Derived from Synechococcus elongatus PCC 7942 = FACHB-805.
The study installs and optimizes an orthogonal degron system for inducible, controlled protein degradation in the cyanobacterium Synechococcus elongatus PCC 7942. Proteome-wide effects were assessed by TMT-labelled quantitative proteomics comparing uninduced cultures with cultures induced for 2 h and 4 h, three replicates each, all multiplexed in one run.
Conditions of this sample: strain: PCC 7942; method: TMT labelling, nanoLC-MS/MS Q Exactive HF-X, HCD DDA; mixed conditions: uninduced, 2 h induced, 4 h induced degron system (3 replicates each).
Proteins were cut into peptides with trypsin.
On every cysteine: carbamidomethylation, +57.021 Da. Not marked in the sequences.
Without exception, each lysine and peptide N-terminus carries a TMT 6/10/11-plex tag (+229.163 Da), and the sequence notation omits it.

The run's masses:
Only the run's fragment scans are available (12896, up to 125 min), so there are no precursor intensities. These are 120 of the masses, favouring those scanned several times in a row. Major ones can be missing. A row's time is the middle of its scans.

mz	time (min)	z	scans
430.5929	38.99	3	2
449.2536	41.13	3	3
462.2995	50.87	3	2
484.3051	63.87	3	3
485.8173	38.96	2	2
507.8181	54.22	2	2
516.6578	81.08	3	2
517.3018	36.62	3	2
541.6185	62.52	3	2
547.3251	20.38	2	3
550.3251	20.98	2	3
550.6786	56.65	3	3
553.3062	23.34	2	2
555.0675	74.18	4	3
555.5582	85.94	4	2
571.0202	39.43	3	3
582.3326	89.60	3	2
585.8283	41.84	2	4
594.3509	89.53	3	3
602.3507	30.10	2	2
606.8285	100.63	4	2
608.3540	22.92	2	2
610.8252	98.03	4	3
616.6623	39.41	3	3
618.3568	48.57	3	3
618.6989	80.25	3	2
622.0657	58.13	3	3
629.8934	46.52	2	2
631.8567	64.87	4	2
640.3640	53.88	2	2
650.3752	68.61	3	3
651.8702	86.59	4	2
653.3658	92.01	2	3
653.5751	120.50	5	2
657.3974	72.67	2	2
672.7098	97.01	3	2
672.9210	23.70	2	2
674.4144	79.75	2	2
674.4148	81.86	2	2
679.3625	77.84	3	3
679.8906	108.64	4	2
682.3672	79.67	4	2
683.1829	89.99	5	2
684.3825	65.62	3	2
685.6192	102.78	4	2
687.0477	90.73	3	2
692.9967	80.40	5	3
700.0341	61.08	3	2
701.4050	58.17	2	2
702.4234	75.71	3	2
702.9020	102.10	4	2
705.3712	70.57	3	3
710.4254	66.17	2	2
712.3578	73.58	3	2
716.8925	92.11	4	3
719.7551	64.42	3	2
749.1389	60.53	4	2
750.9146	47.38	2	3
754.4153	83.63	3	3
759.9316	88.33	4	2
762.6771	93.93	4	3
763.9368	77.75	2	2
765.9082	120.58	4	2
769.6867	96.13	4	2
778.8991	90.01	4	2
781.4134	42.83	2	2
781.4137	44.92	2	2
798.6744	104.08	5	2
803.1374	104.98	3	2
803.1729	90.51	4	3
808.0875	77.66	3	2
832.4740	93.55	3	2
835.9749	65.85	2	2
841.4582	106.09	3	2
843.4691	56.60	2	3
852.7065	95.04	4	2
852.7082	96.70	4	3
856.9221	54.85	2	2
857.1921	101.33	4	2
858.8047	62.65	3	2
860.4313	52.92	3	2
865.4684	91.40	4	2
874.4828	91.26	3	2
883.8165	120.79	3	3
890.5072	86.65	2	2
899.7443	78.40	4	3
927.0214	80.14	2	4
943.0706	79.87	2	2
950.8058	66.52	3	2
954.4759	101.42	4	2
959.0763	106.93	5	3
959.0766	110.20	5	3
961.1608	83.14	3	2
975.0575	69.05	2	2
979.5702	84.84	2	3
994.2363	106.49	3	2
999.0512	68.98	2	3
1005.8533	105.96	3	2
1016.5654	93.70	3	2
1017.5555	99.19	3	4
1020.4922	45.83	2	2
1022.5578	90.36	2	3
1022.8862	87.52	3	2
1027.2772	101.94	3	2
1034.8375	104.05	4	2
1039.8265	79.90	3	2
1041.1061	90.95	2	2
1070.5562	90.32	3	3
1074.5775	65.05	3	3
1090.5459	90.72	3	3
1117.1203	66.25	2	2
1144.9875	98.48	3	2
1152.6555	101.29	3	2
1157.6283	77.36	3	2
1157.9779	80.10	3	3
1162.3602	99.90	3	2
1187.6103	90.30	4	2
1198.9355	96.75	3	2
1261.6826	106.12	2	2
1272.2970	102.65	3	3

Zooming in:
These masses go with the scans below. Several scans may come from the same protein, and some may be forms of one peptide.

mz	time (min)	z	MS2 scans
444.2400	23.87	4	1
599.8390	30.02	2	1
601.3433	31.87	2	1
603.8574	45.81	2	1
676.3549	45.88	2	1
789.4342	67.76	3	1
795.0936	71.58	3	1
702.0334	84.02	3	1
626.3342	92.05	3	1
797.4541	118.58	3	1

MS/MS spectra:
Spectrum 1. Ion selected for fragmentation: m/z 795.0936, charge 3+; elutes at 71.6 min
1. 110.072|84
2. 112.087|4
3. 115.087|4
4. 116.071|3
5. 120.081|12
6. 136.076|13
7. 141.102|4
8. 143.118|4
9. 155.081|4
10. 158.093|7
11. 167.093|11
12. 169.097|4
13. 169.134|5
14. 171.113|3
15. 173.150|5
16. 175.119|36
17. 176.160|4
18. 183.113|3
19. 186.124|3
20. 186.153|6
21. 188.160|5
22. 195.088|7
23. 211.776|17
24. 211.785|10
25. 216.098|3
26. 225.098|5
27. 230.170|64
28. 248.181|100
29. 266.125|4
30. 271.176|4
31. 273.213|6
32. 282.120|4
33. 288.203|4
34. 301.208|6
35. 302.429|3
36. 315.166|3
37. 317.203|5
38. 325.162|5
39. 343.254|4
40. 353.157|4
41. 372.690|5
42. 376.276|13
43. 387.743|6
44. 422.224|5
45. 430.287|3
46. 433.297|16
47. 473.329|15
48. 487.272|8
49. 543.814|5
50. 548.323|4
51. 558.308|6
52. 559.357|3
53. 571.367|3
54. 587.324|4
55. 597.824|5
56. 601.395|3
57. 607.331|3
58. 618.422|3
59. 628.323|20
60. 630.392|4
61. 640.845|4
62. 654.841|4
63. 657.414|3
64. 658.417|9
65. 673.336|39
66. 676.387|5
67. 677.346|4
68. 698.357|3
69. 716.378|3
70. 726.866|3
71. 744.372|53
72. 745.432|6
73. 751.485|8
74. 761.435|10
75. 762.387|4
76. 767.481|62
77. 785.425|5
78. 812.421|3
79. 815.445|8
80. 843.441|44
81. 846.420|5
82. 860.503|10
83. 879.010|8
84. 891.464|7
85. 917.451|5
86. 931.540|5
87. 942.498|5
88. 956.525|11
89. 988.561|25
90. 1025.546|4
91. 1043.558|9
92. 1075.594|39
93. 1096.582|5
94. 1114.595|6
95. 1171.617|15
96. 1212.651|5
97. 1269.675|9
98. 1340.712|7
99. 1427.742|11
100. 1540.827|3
Assignments:
Imm-H	110.072
tag ion	230.170
b6	744.372
b7	843.441
b5	673.336
y11	1075.594
y1	175.119
y10	988.561
b11	1171.617
int. GH-CO	167.093
b8	956.525
y15	1427.742
y8	860.503
y7	761.435
y13	1269.675
b9	1043.558
b3	487.272
a7	815.445
y1-NH3	158.093
y14	1340.712
int. GH	195.088
a1	273.213
b4	558.308
b1	301.208
b10	1114.595
y12	1212.651
y9	931.540
b10-H2O	1096.582
y12-H2O++	597.824
int. HS	225.098
b9-H2O	1025.546
y6	630.392
b15++	762.387
int. AV-CO	143.118
int. GHS	282.120
y2	288.203
int. AGH	266.125
int. SAGH	353.157
b12++	654.841
Imm-R-NH3	112.087
y2-NH3	271.176
b14++	726.866
a6	716.378
int. SGAV	315.166
y16	1540.827
b13++	698.357
int. SAG	216.098
y5	559.357
int. AV	171.113
Ranking:
1) AGEADAVISAGHSGAVMASALLR	near certain
Source protein: Phosphate acyltransferase (plsX, Q31N85)

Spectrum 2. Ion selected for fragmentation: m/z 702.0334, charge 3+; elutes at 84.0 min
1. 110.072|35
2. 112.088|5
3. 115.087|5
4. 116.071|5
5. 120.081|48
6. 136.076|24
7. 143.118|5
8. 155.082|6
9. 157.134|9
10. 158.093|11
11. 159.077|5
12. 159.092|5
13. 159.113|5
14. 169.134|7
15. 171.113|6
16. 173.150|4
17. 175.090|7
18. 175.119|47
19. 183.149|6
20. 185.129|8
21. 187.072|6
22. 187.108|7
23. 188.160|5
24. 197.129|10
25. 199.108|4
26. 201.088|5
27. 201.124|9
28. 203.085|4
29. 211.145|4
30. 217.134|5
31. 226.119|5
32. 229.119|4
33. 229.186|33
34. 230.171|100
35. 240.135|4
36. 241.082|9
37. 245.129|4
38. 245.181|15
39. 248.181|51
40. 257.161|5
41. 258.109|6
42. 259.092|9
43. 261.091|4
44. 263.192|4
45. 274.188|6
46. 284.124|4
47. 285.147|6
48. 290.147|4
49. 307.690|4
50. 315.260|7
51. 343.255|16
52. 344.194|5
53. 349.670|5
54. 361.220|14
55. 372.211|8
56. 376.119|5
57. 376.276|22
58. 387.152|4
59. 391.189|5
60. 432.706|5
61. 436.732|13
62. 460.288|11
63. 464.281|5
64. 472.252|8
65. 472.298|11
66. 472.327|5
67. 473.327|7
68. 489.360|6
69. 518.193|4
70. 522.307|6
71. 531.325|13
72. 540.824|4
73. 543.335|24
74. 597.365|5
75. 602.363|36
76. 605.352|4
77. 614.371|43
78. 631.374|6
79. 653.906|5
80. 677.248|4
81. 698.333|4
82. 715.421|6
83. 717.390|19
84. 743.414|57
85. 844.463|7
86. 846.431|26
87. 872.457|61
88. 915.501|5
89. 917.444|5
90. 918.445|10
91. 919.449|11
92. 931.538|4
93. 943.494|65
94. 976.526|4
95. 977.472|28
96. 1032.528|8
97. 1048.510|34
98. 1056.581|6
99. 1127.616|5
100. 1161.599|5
Assignments:
tag ion	230.171
b7	943.494
b6	872.457
b5	743.414
y1	175.119
b4	614.371
y6	602.363
y10	1048.510
y9	977.472
y8	846.431
b3	543.335
y7	717.390
b1	343.255
y3	361.220
y5	531.325
b2	472.298
y4	460.288
y1-NH3	158.093
int. EE-H2O	241.082
int. AI-CO	157.134
int. EE	259.092
int. AI	185.129
int. VS	187.108
int. AM-CO	175.090
a1	315.260
a6	844.463
int. AV	171.113
a5	715.421
int. DAA	258.109
y2	274.188
b8	1056.581
int. DA	187.072
a7	915.501
Imm-R-NH3	112.088
int. VS-CO	159.113
int. MED	376.119
y11	1161.599
int. EA	201.088
y3-NH3	344.194
b9	1127.616
y2-NH3	257.161
int. DA-CO	159.077
int. AV-CO	143.118
int. EDAA	387.152
int. AM	203.085
int. ME	261.091
Ranking:
1) IEAAEEAIAMEDAAVSVR	near certain
Source protein: Phosphate acyltransferase (plsX, Q31N85)

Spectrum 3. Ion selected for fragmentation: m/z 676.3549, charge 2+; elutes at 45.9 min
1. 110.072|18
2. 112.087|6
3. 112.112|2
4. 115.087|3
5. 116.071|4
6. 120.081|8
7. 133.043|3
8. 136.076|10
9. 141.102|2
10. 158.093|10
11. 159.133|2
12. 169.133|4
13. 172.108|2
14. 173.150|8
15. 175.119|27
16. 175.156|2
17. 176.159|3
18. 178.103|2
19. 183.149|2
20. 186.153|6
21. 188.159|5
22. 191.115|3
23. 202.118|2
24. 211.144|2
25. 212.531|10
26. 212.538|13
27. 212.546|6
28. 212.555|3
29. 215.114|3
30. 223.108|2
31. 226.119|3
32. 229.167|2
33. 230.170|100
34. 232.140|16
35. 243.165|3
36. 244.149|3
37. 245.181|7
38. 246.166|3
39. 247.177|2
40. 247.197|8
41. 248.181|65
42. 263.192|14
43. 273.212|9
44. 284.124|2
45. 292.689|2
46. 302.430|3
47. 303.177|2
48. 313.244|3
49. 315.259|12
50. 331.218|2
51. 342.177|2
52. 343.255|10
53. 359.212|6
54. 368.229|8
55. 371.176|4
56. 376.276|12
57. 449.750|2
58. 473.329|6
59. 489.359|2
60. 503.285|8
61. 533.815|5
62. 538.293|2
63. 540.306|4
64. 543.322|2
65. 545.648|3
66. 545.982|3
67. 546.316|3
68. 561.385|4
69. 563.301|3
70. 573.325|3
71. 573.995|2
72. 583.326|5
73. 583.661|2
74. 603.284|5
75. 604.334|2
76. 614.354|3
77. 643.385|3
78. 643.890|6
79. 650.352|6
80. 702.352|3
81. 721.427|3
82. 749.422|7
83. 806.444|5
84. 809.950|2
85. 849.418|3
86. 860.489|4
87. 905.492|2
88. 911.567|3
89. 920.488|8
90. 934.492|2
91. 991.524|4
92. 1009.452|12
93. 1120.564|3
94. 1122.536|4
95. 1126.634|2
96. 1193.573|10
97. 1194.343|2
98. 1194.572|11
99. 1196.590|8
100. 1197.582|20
Assignments:
tag ion	230.170
y1	175.119
y2	232.140
y9	1009.452
a1	315.259
y1-NH3	158.093
b1	343.255
b2	503.285
b6	920.488
Imm-F	120.081
b4	749.422
b3	650.352
Imm-R-NH3	112.087
y6	603.284
b5	806.444
b7	991.524
Imm-C(cam)	133.043
y2-NH3	215.114
b8	1120.564
y7	702.352
y8	849.418
a4	721.427
int. VGNA	342.177
Ranking:
1) ICFVGNAEGR	near certain
Source protein: Phosphate acyltransferase (plsX, Q31N85)

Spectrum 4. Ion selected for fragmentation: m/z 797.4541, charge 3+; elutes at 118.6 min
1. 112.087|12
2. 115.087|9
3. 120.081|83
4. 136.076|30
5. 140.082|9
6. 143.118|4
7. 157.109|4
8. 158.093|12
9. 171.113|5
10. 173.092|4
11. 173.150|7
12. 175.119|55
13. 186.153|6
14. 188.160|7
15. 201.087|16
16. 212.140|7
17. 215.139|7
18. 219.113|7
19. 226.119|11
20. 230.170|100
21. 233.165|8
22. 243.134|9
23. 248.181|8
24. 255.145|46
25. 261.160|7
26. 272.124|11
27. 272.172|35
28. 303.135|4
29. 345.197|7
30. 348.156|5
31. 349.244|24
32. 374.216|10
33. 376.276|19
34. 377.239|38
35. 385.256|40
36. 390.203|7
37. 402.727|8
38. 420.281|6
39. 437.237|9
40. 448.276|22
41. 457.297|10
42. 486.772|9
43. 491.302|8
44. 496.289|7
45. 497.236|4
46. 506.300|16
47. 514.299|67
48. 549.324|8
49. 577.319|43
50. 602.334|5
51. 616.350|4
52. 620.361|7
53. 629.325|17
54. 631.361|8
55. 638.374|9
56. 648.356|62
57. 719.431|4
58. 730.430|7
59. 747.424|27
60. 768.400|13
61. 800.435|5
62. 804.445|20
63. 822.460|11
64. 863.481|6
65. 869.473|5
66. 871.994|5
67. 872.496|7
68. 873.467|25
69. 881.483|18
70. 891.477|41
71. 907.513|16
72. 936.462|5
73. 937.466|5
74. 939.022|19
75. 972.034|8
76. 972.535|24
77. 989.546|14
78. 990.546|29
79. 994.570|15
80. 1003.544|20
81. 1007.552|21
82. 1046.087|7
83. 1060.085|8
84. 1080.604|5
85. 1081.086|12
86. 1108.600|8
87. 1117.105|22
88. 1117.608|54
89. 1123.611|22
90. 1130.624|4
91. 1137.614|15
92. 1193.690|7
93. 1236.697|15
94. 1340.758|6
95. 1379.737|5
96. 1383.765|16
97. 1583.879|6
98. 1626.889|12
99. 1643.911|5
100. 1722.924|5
Assignments:
tag ion	230.170
Imm-F	120.081
y4	514.299
b4	648.356
y1	175.119
y2-NH3	255.145
b3	577.319
b7	891.477
y3	385.256
b1	377.239
y2	272.172
b8	990.546
b5	747.424
b7-H2O	873.467
b8-H2O	972.535
a1	349.244
y9-NH3	1123.611
b2	448.276
y18++	1007.552
b6	804.445
b16++	1003.544
b15++	939.022
y7-NH3	881.483
y5	629.325
y11-NH3	1383.765
int. AE	201.087
y8++	506.300
y16++	907.513
y10-NH3	1236.697
y8-NH3	994.570
b9	1137.614
y6-NH3	768.400
y14-NH3	1626.889
y1-NH3	158.093
Imm-R-NH3	112.087
int. AEA	272.124
y14++	822.460
int. LE	243.134
b17++	1060.085
int. FL-CO	233.165
y17++	972.034
a3	549.324
b14-H2O++	872.496
int. LE-CO	215.139
int. FL	261.160
y4-H2O	496.289
int. FLE	390.203
a4	620.361
a2	420.281
y15-NH3++	863.481
y15++	871.994
y14	1643.911
b11	1379.737
int. AV	171.113
a5	719.431
y1-H2O	157.109
int. AV-CO	143.118
int. AE-CO	173.092
Ranking:
1) FAEAVGSVFLEIIRDELPR	near certain
Source protein: Phosphate acyltransferase (plsX, Q31N85)

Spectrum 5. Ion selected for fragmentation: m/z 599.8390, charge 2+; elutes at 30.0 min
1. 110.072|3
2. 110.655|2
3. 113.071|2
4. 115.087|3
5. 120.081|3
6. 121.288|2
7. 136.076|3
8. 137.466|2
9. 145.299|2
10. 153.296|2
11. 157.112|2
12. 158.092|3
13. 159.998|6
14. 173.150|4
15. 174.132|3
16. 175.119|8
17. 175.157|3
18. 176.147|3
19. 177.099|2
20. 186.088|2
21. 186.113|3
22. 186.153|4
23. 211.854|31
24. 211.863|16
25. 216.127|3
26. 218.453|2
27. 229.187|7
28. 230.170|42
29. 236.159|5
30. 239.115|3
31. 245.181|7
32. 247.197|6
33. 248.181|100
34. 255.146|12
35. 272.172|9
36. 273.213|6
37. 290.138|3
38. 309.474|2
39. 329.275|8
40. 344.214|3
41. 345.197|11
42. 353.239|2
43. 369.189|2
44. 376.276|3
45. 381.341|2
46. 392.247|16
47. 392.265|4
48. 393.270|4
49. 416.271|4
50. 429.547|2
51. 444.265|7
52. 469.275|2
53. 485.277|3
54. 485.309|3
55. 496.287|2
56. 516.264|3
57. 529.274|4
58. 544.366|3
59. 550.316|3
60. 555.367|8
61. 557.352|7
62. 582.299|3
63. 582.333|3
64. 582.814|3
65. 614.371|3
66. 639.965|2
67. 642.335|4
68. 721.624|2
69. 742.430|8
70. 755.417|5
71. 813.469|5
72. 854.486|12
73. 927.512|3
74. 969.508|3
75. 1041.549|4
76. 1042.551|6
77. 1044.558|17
Assignments:
tag ion	230.170
y2-NH3	255.146
y8	854.486
b1	345.197
y2	272.172
b5	742.430
y1	175.119
b3	557.352
b2	444.265
b6	813.469
y7	755.417
y6	642.335
a2	416.271
b4	614.371
y1-NH3	158.092
b7	927.512
y3-NH3	369.189
Ranking:
1) DVLGQANPR	near certain
Source protein: Phosphate acyltransferase (plsX, Q31N85)

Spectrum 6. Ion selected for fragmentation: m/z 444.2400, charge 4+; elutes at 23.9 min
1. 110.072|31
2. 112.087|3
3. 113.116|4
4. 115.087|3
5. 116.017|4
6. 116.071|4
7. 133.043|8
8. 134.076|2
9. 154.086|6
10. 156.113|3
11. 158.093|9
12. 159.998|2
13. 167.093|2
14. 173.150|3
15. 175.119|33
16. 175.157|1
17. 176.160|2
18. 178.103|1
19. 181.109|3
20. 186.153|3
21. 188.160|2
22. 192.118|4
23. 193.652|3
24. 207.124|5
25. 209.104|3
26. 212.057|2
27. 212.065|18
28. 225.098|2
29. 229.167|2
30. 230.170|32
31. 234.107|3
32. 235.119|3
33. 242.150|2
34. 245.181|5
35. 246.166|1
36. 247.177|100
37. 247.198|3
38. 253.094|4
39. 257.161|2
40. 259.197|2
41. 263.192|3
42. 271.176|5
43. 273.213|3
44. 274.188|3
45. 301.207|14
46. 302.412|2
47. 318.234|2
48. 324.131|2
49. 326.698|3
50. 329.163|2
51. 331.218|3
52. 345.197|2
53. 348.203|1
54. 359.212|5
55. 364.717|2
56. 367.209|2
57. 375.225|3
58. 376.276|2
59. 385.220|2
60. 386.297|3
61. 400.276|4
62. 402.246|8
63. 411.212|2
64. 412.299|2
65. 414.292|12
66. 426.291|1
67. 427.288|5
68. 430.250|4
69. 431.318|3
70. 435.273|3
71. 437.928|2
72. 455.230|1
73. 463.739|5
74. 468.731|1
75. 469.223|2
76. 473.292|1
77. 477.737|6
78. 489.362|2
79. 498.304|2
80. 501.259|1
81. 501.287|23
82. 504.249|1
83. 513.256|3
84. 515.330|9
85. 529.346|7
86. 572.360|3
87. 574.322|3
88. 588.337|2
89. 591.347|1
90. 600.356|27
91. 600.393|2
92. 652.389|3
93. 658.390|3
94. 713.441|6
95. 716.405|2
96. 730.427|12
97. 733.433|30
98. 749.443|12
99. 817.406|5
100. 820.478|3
Assignments:
y1	175.119
tag ion	230.170
Imm-H	110.072
b1	301.207
b2	414.292
y6	749.443
y4	515.330
y1-NH3	158.093
y3	402.246
Imm-C(cam)	133.043
b6++	477.737
b5	817.406
a1	273.213
a2	386.297
y7	820.478
b3	574.322
y5	652.389
Imm-R-NH3	112.087
b7++	513.256
y5++	326.698
y2	274.188
y6++	375.225
y3-NH3	385.220
y2-NH3	257.161
int. DHA	324.131
b6-NH3++	469.223
y4-NH3	498.304
b7-H2O++	504.249
int. PHL	348.203
b6-H2O++	468.731
Ranking:
1) AICQDHAPHLQVR	near certain
Source protein: Phosphate acyltransferase (plsX, Q31N85)

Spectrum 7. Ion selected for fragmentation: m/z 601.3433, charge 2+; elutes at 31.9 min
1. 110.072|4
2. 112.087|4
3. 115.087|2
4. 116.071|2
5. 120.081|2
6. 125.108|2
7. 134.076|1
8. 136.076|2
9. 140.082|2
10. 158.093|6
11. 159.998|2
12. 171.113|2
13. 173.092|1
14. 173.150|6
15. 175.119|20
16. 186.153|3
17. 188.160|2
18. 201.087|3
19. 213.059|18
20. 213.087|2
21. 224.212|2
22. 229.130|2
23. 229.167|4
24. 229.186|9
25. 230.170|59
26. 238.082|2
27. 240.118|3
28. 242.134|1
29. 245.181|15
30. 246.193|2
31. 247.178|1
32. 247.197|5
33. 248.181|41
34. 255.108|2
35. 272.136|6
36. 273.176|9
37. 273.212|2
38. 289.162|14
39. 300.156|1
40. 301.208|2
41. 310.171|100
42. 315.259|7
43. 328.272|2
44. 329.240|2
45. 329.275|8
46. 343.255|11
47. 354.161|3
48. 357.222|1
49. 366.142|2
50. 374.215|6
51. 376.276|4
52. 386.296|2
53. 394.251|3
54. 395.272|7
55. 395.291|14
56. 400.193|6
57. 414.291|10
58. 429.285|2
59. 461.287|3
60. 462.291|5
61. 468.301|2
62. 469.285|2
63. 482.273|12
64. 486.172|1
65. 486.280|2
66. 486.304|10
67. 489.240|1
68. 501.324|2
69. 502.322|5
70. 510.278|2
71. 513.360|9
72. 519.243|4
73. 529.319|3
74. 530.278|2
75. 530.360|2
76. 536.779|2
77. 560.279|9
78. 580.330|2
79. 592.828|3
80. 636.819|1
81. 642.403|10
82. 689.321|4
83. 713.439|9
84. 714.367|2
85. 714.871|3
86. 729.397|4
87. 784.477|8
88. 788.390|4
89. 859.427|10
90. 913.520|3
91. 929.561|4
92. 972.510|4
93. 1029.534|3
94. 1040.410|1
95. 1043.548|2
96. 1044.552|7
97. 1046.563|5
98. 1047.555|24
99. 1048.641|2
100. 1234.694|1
Assignments:
tag ion	230.170
y1	175.119
y2	289.162
b1	343.255
b2	414.291
y8	859.427
b4	642.403
b5	713.439
y5	560.279
b3	513.360
b6	784.477
a1	315.259
y3-H2O	400.193
y1-NH3	158.093
y2-NH3	272.136
y6	689.321
y7	788.390
Imm-R-NH3	112.087
b7	913.520
prec-NH3++	592.828
a2	386.296
int. AVE	300.156
y4	489.240
Ranking:
1) LAVEAAENR	near certain
Source protein: Phosphate acyltransferase (plsX, Q31N85)

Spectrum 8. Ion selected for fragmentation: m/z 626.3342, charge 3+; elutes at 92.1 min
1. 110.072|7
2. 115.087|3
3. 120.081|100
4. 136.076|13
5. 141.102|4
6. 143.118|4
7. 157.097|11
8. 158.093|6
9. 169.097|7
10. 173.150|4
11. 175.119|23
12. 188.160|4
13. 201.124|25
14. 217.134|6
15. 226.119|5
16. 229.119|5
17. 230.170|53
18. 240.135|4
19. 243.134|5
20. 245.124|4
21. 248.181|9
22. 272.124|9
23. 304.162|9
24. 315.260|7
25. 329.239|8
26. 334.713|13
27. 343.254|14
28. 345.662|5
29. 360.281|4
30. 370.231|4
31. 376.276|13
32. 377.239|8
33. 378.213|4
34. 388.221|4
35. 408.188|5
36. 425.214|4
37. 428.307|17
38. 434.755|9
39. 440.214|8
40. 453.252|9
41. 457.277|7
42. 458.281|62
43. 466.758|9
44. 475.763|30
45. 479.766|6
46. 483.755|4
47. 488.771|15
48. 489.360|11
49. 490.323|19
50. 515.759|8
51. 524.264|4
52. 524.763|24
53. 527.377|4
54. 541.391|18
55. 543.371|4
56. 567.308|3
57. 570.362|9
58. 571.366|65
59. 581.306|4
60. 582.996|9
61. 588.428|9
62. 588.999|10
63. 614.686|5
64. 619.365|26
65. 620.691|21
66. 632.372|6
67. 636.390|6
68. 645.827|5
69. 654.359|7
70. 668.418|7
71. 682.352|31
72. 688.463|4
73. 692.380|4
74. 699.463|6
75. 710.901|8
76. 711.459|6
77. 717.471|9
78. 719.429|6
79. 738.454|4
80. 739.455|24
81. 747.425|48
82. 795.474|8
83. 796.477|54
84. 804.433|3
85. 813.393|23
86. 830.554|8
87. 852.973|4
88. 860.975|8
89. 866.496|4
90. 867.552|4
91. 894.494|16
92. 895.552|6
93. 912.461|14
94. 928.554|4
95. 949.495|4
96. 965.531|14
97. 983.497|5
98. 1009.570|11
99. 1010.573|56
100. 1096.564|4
Assignments:
Imm-F	120.081
tag ion	230.170
b4	747.425
y6	682.352
b3	619.365
y7	813.393
y1	175.119
b2	490.323
b5	894.494
y8	912.461
b6	965.531
Imm-Y	136.076
y5-H2O++	304.162
b1	377.239
y1-NH3	158.093
a4	719.429
y9	983.497
y3-NH3	408.188
y3	425.214
a5	866.496
y2-NH3	245.124
Ranking:
1) FLEQFAVMGSIYSR	near certain
Source protein: Phosphate acyltransferase (plsX, Q31N85)

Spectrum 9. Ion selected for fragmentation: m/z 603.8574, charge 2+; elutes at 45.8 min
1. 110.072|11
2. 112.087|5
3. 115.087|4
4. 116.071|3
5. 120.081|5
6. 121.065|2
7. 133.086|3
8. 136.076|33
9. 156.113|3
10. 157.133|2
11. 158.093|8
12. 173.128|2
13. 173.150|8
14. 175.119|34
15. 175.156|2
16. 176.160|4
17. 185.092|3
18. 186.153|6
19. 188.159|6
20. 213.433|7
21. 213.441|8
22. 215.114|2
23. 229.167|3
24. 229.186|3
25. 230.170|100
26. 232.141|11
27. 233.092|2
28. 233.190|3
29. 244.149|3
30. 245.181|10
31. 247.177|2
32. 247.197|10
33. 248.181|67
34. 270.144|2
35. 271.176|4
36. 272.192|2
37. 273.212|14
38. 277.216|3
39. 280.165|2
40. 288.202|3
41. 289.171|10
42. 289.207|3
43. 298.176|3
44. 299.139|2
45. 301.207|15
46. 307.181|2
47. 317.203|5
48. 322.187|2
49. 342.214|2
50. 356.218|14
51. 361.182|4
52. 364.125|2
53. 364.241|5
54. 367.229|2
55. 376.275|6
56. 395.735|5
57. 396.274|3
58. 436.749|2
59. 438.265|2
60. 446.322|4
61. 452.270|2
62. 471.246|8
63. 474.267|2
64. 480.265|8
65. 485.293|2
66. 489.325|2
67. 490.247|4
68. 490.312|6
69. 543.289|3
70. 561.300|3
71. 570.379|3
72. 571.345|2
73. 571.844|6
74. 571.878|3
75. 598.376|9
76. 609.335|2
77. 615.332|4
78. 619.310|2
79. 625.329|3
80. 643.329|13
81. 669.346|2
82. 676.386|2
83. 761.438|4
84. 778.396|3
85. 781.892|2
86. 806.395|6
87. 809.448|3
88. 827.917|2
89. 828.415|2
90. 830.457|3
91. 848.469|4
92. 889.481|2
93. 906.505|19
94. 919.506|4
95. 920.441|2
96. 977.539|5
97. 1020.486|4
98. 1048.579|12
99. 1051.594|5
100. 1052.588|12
Assignments:
tag ion	230.170
y1	175.119
Imm-Y	136.076
y8	906.505
b1	301.207
a1	273.212
b4	598.376
y1-NH3	158.093
Imm-R-NH3	112.087
y2-NH3	271.176
b5	761.438
b7	919.506
b6	848.469
int. PSI	298.176
y2	288.202
a4	570.379
y7	809.448
b6-H2O	830.457
y8-NH3	889.481
y5	609.335
b3	485.293
y3-NH3	342.214
int. PSI-H2O	280.165
int. PSIYSA	619.310
Ranking:
1) APSIYSAIR	near certain
Source protein: Phosphate acyltransferase (plsX, Q31N85)

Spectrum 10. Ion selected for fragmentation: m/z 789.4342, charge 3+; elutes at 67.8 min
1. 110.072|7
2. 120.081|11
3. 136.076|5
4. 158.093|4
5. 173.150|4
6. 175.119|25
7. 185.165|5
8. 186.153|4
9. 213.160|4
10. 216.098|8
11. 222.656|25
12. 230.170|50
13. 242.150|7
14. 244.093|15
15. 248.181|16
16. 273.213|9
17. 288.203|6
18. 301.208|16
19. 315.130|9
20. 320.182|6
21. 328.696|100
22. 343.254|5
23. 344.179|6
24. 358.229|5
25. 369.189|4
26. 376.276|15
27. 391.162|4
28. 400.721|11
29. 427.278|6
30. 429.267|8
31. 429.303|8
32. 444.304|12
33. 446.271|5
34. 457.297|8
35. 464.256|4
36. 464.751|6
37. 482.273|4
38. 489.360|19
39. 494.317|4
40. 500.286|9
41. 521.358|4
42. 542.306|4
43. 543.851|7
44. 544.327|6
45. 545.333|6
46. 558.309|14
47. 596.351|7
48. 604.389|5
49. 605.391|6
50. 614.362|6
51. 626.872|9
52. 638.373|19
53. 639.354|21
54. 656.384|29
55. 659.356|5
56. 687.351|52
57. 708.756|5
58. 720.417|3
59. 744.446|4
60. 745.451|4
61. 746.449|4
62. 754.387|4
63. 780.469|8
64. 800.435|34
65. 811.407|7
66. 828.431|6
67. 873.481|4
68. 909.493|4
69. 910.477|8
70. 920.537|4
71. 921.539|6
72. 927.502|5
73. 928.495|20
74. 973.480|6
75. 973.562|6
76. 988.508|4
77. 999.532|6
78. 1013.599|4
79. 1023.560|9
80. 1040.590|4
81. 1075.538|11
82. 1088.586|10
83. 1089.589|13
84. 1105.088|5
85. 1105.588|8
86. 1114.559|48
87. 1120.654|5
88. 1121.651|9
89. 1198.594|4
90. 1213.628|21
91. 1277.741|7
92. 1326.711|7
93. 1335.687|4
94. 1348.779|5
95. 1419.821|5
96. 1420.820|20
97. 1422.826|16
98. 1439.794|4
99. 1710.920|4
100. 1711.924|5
Assignments:
y5++	328.696
b4	687.351
tag ion	230.170
b8	1114.559
b5	800.435
y5	656.384
y3++	222.656
y1	175.119
b9	1213.628
y5-NH3	639.354
b6	928.495
y5-H2O	638.373
b1	301.208
b3	558.309
y3	444.304
a1	273.213
y9-NH3	1023.560
y11++	626.872
int. QAD	315.130
b6-H2O	910.477
b2	429.267
y7-NH3	811.407
b10	1326.711
int. LQ	242.150
y5-NH3++	320.182
y2	288.203
b7	999.532
y7	828.431
y3-NH3	427.278
a4	659.356
b14 iso1	1711.924
y8	927.502
int. VI-CO	185.165
b11	1439.794
int. VI	213.160
y9	1040.590
int. PDRL	482.273
int. PDR	369.189
b14	1710.920
y6-NH3	754.387
y8++	464.256
y8-H2O	909.493
y1-NH3	158.093
y4-NH3	542.306
Ranking:
1) AQEELQADVILVGDPDRLR	near certain
Source protein: Phosphate acyltransferase (plsX, Q31N85)
Looks chimeric with: AGVSISIDDLK, 2+, precursor 788.47. Ions: b2 358.229, y1 376.276, b3 457.297, y2 489.360, b4 544.327, y3 604.389, b6 744.446

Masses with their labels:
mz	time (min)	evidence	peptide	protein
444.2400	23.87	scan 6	AICQDHAPHLQVR	plsX
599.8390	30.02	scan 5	DVLGQANPR	plsX
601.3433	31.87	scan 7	LAVEAAENR	plsX
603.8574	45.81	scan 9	APSIYSAIR	plsX
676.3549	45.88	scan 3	ICFVGNAEGR	plsX
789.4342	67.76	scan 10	AQEELQADVILVGDPDRLR	plsX
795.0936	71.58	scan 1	AGEADAVISAGHSGAVMASALLR	plsX
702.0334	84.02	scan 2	IEAAEEAIAMEDAAVSVR	plsX
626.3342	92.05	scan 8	FLEQFAVMGSIYSR	plsX
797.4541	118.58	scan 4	FAEAVGSVFLEIIRDELPR	plsX

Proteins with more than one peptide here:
- Scans 1, 2, 3, 4, 5, 6, 7, 8, 9 and 10: 10 peptides of Phosphate acyltransferase (plsX, Q31N85). These scans cover residues 27-76, 92-114, 154-176, 206-215, 238-256 and 304-321 of its 346 residues.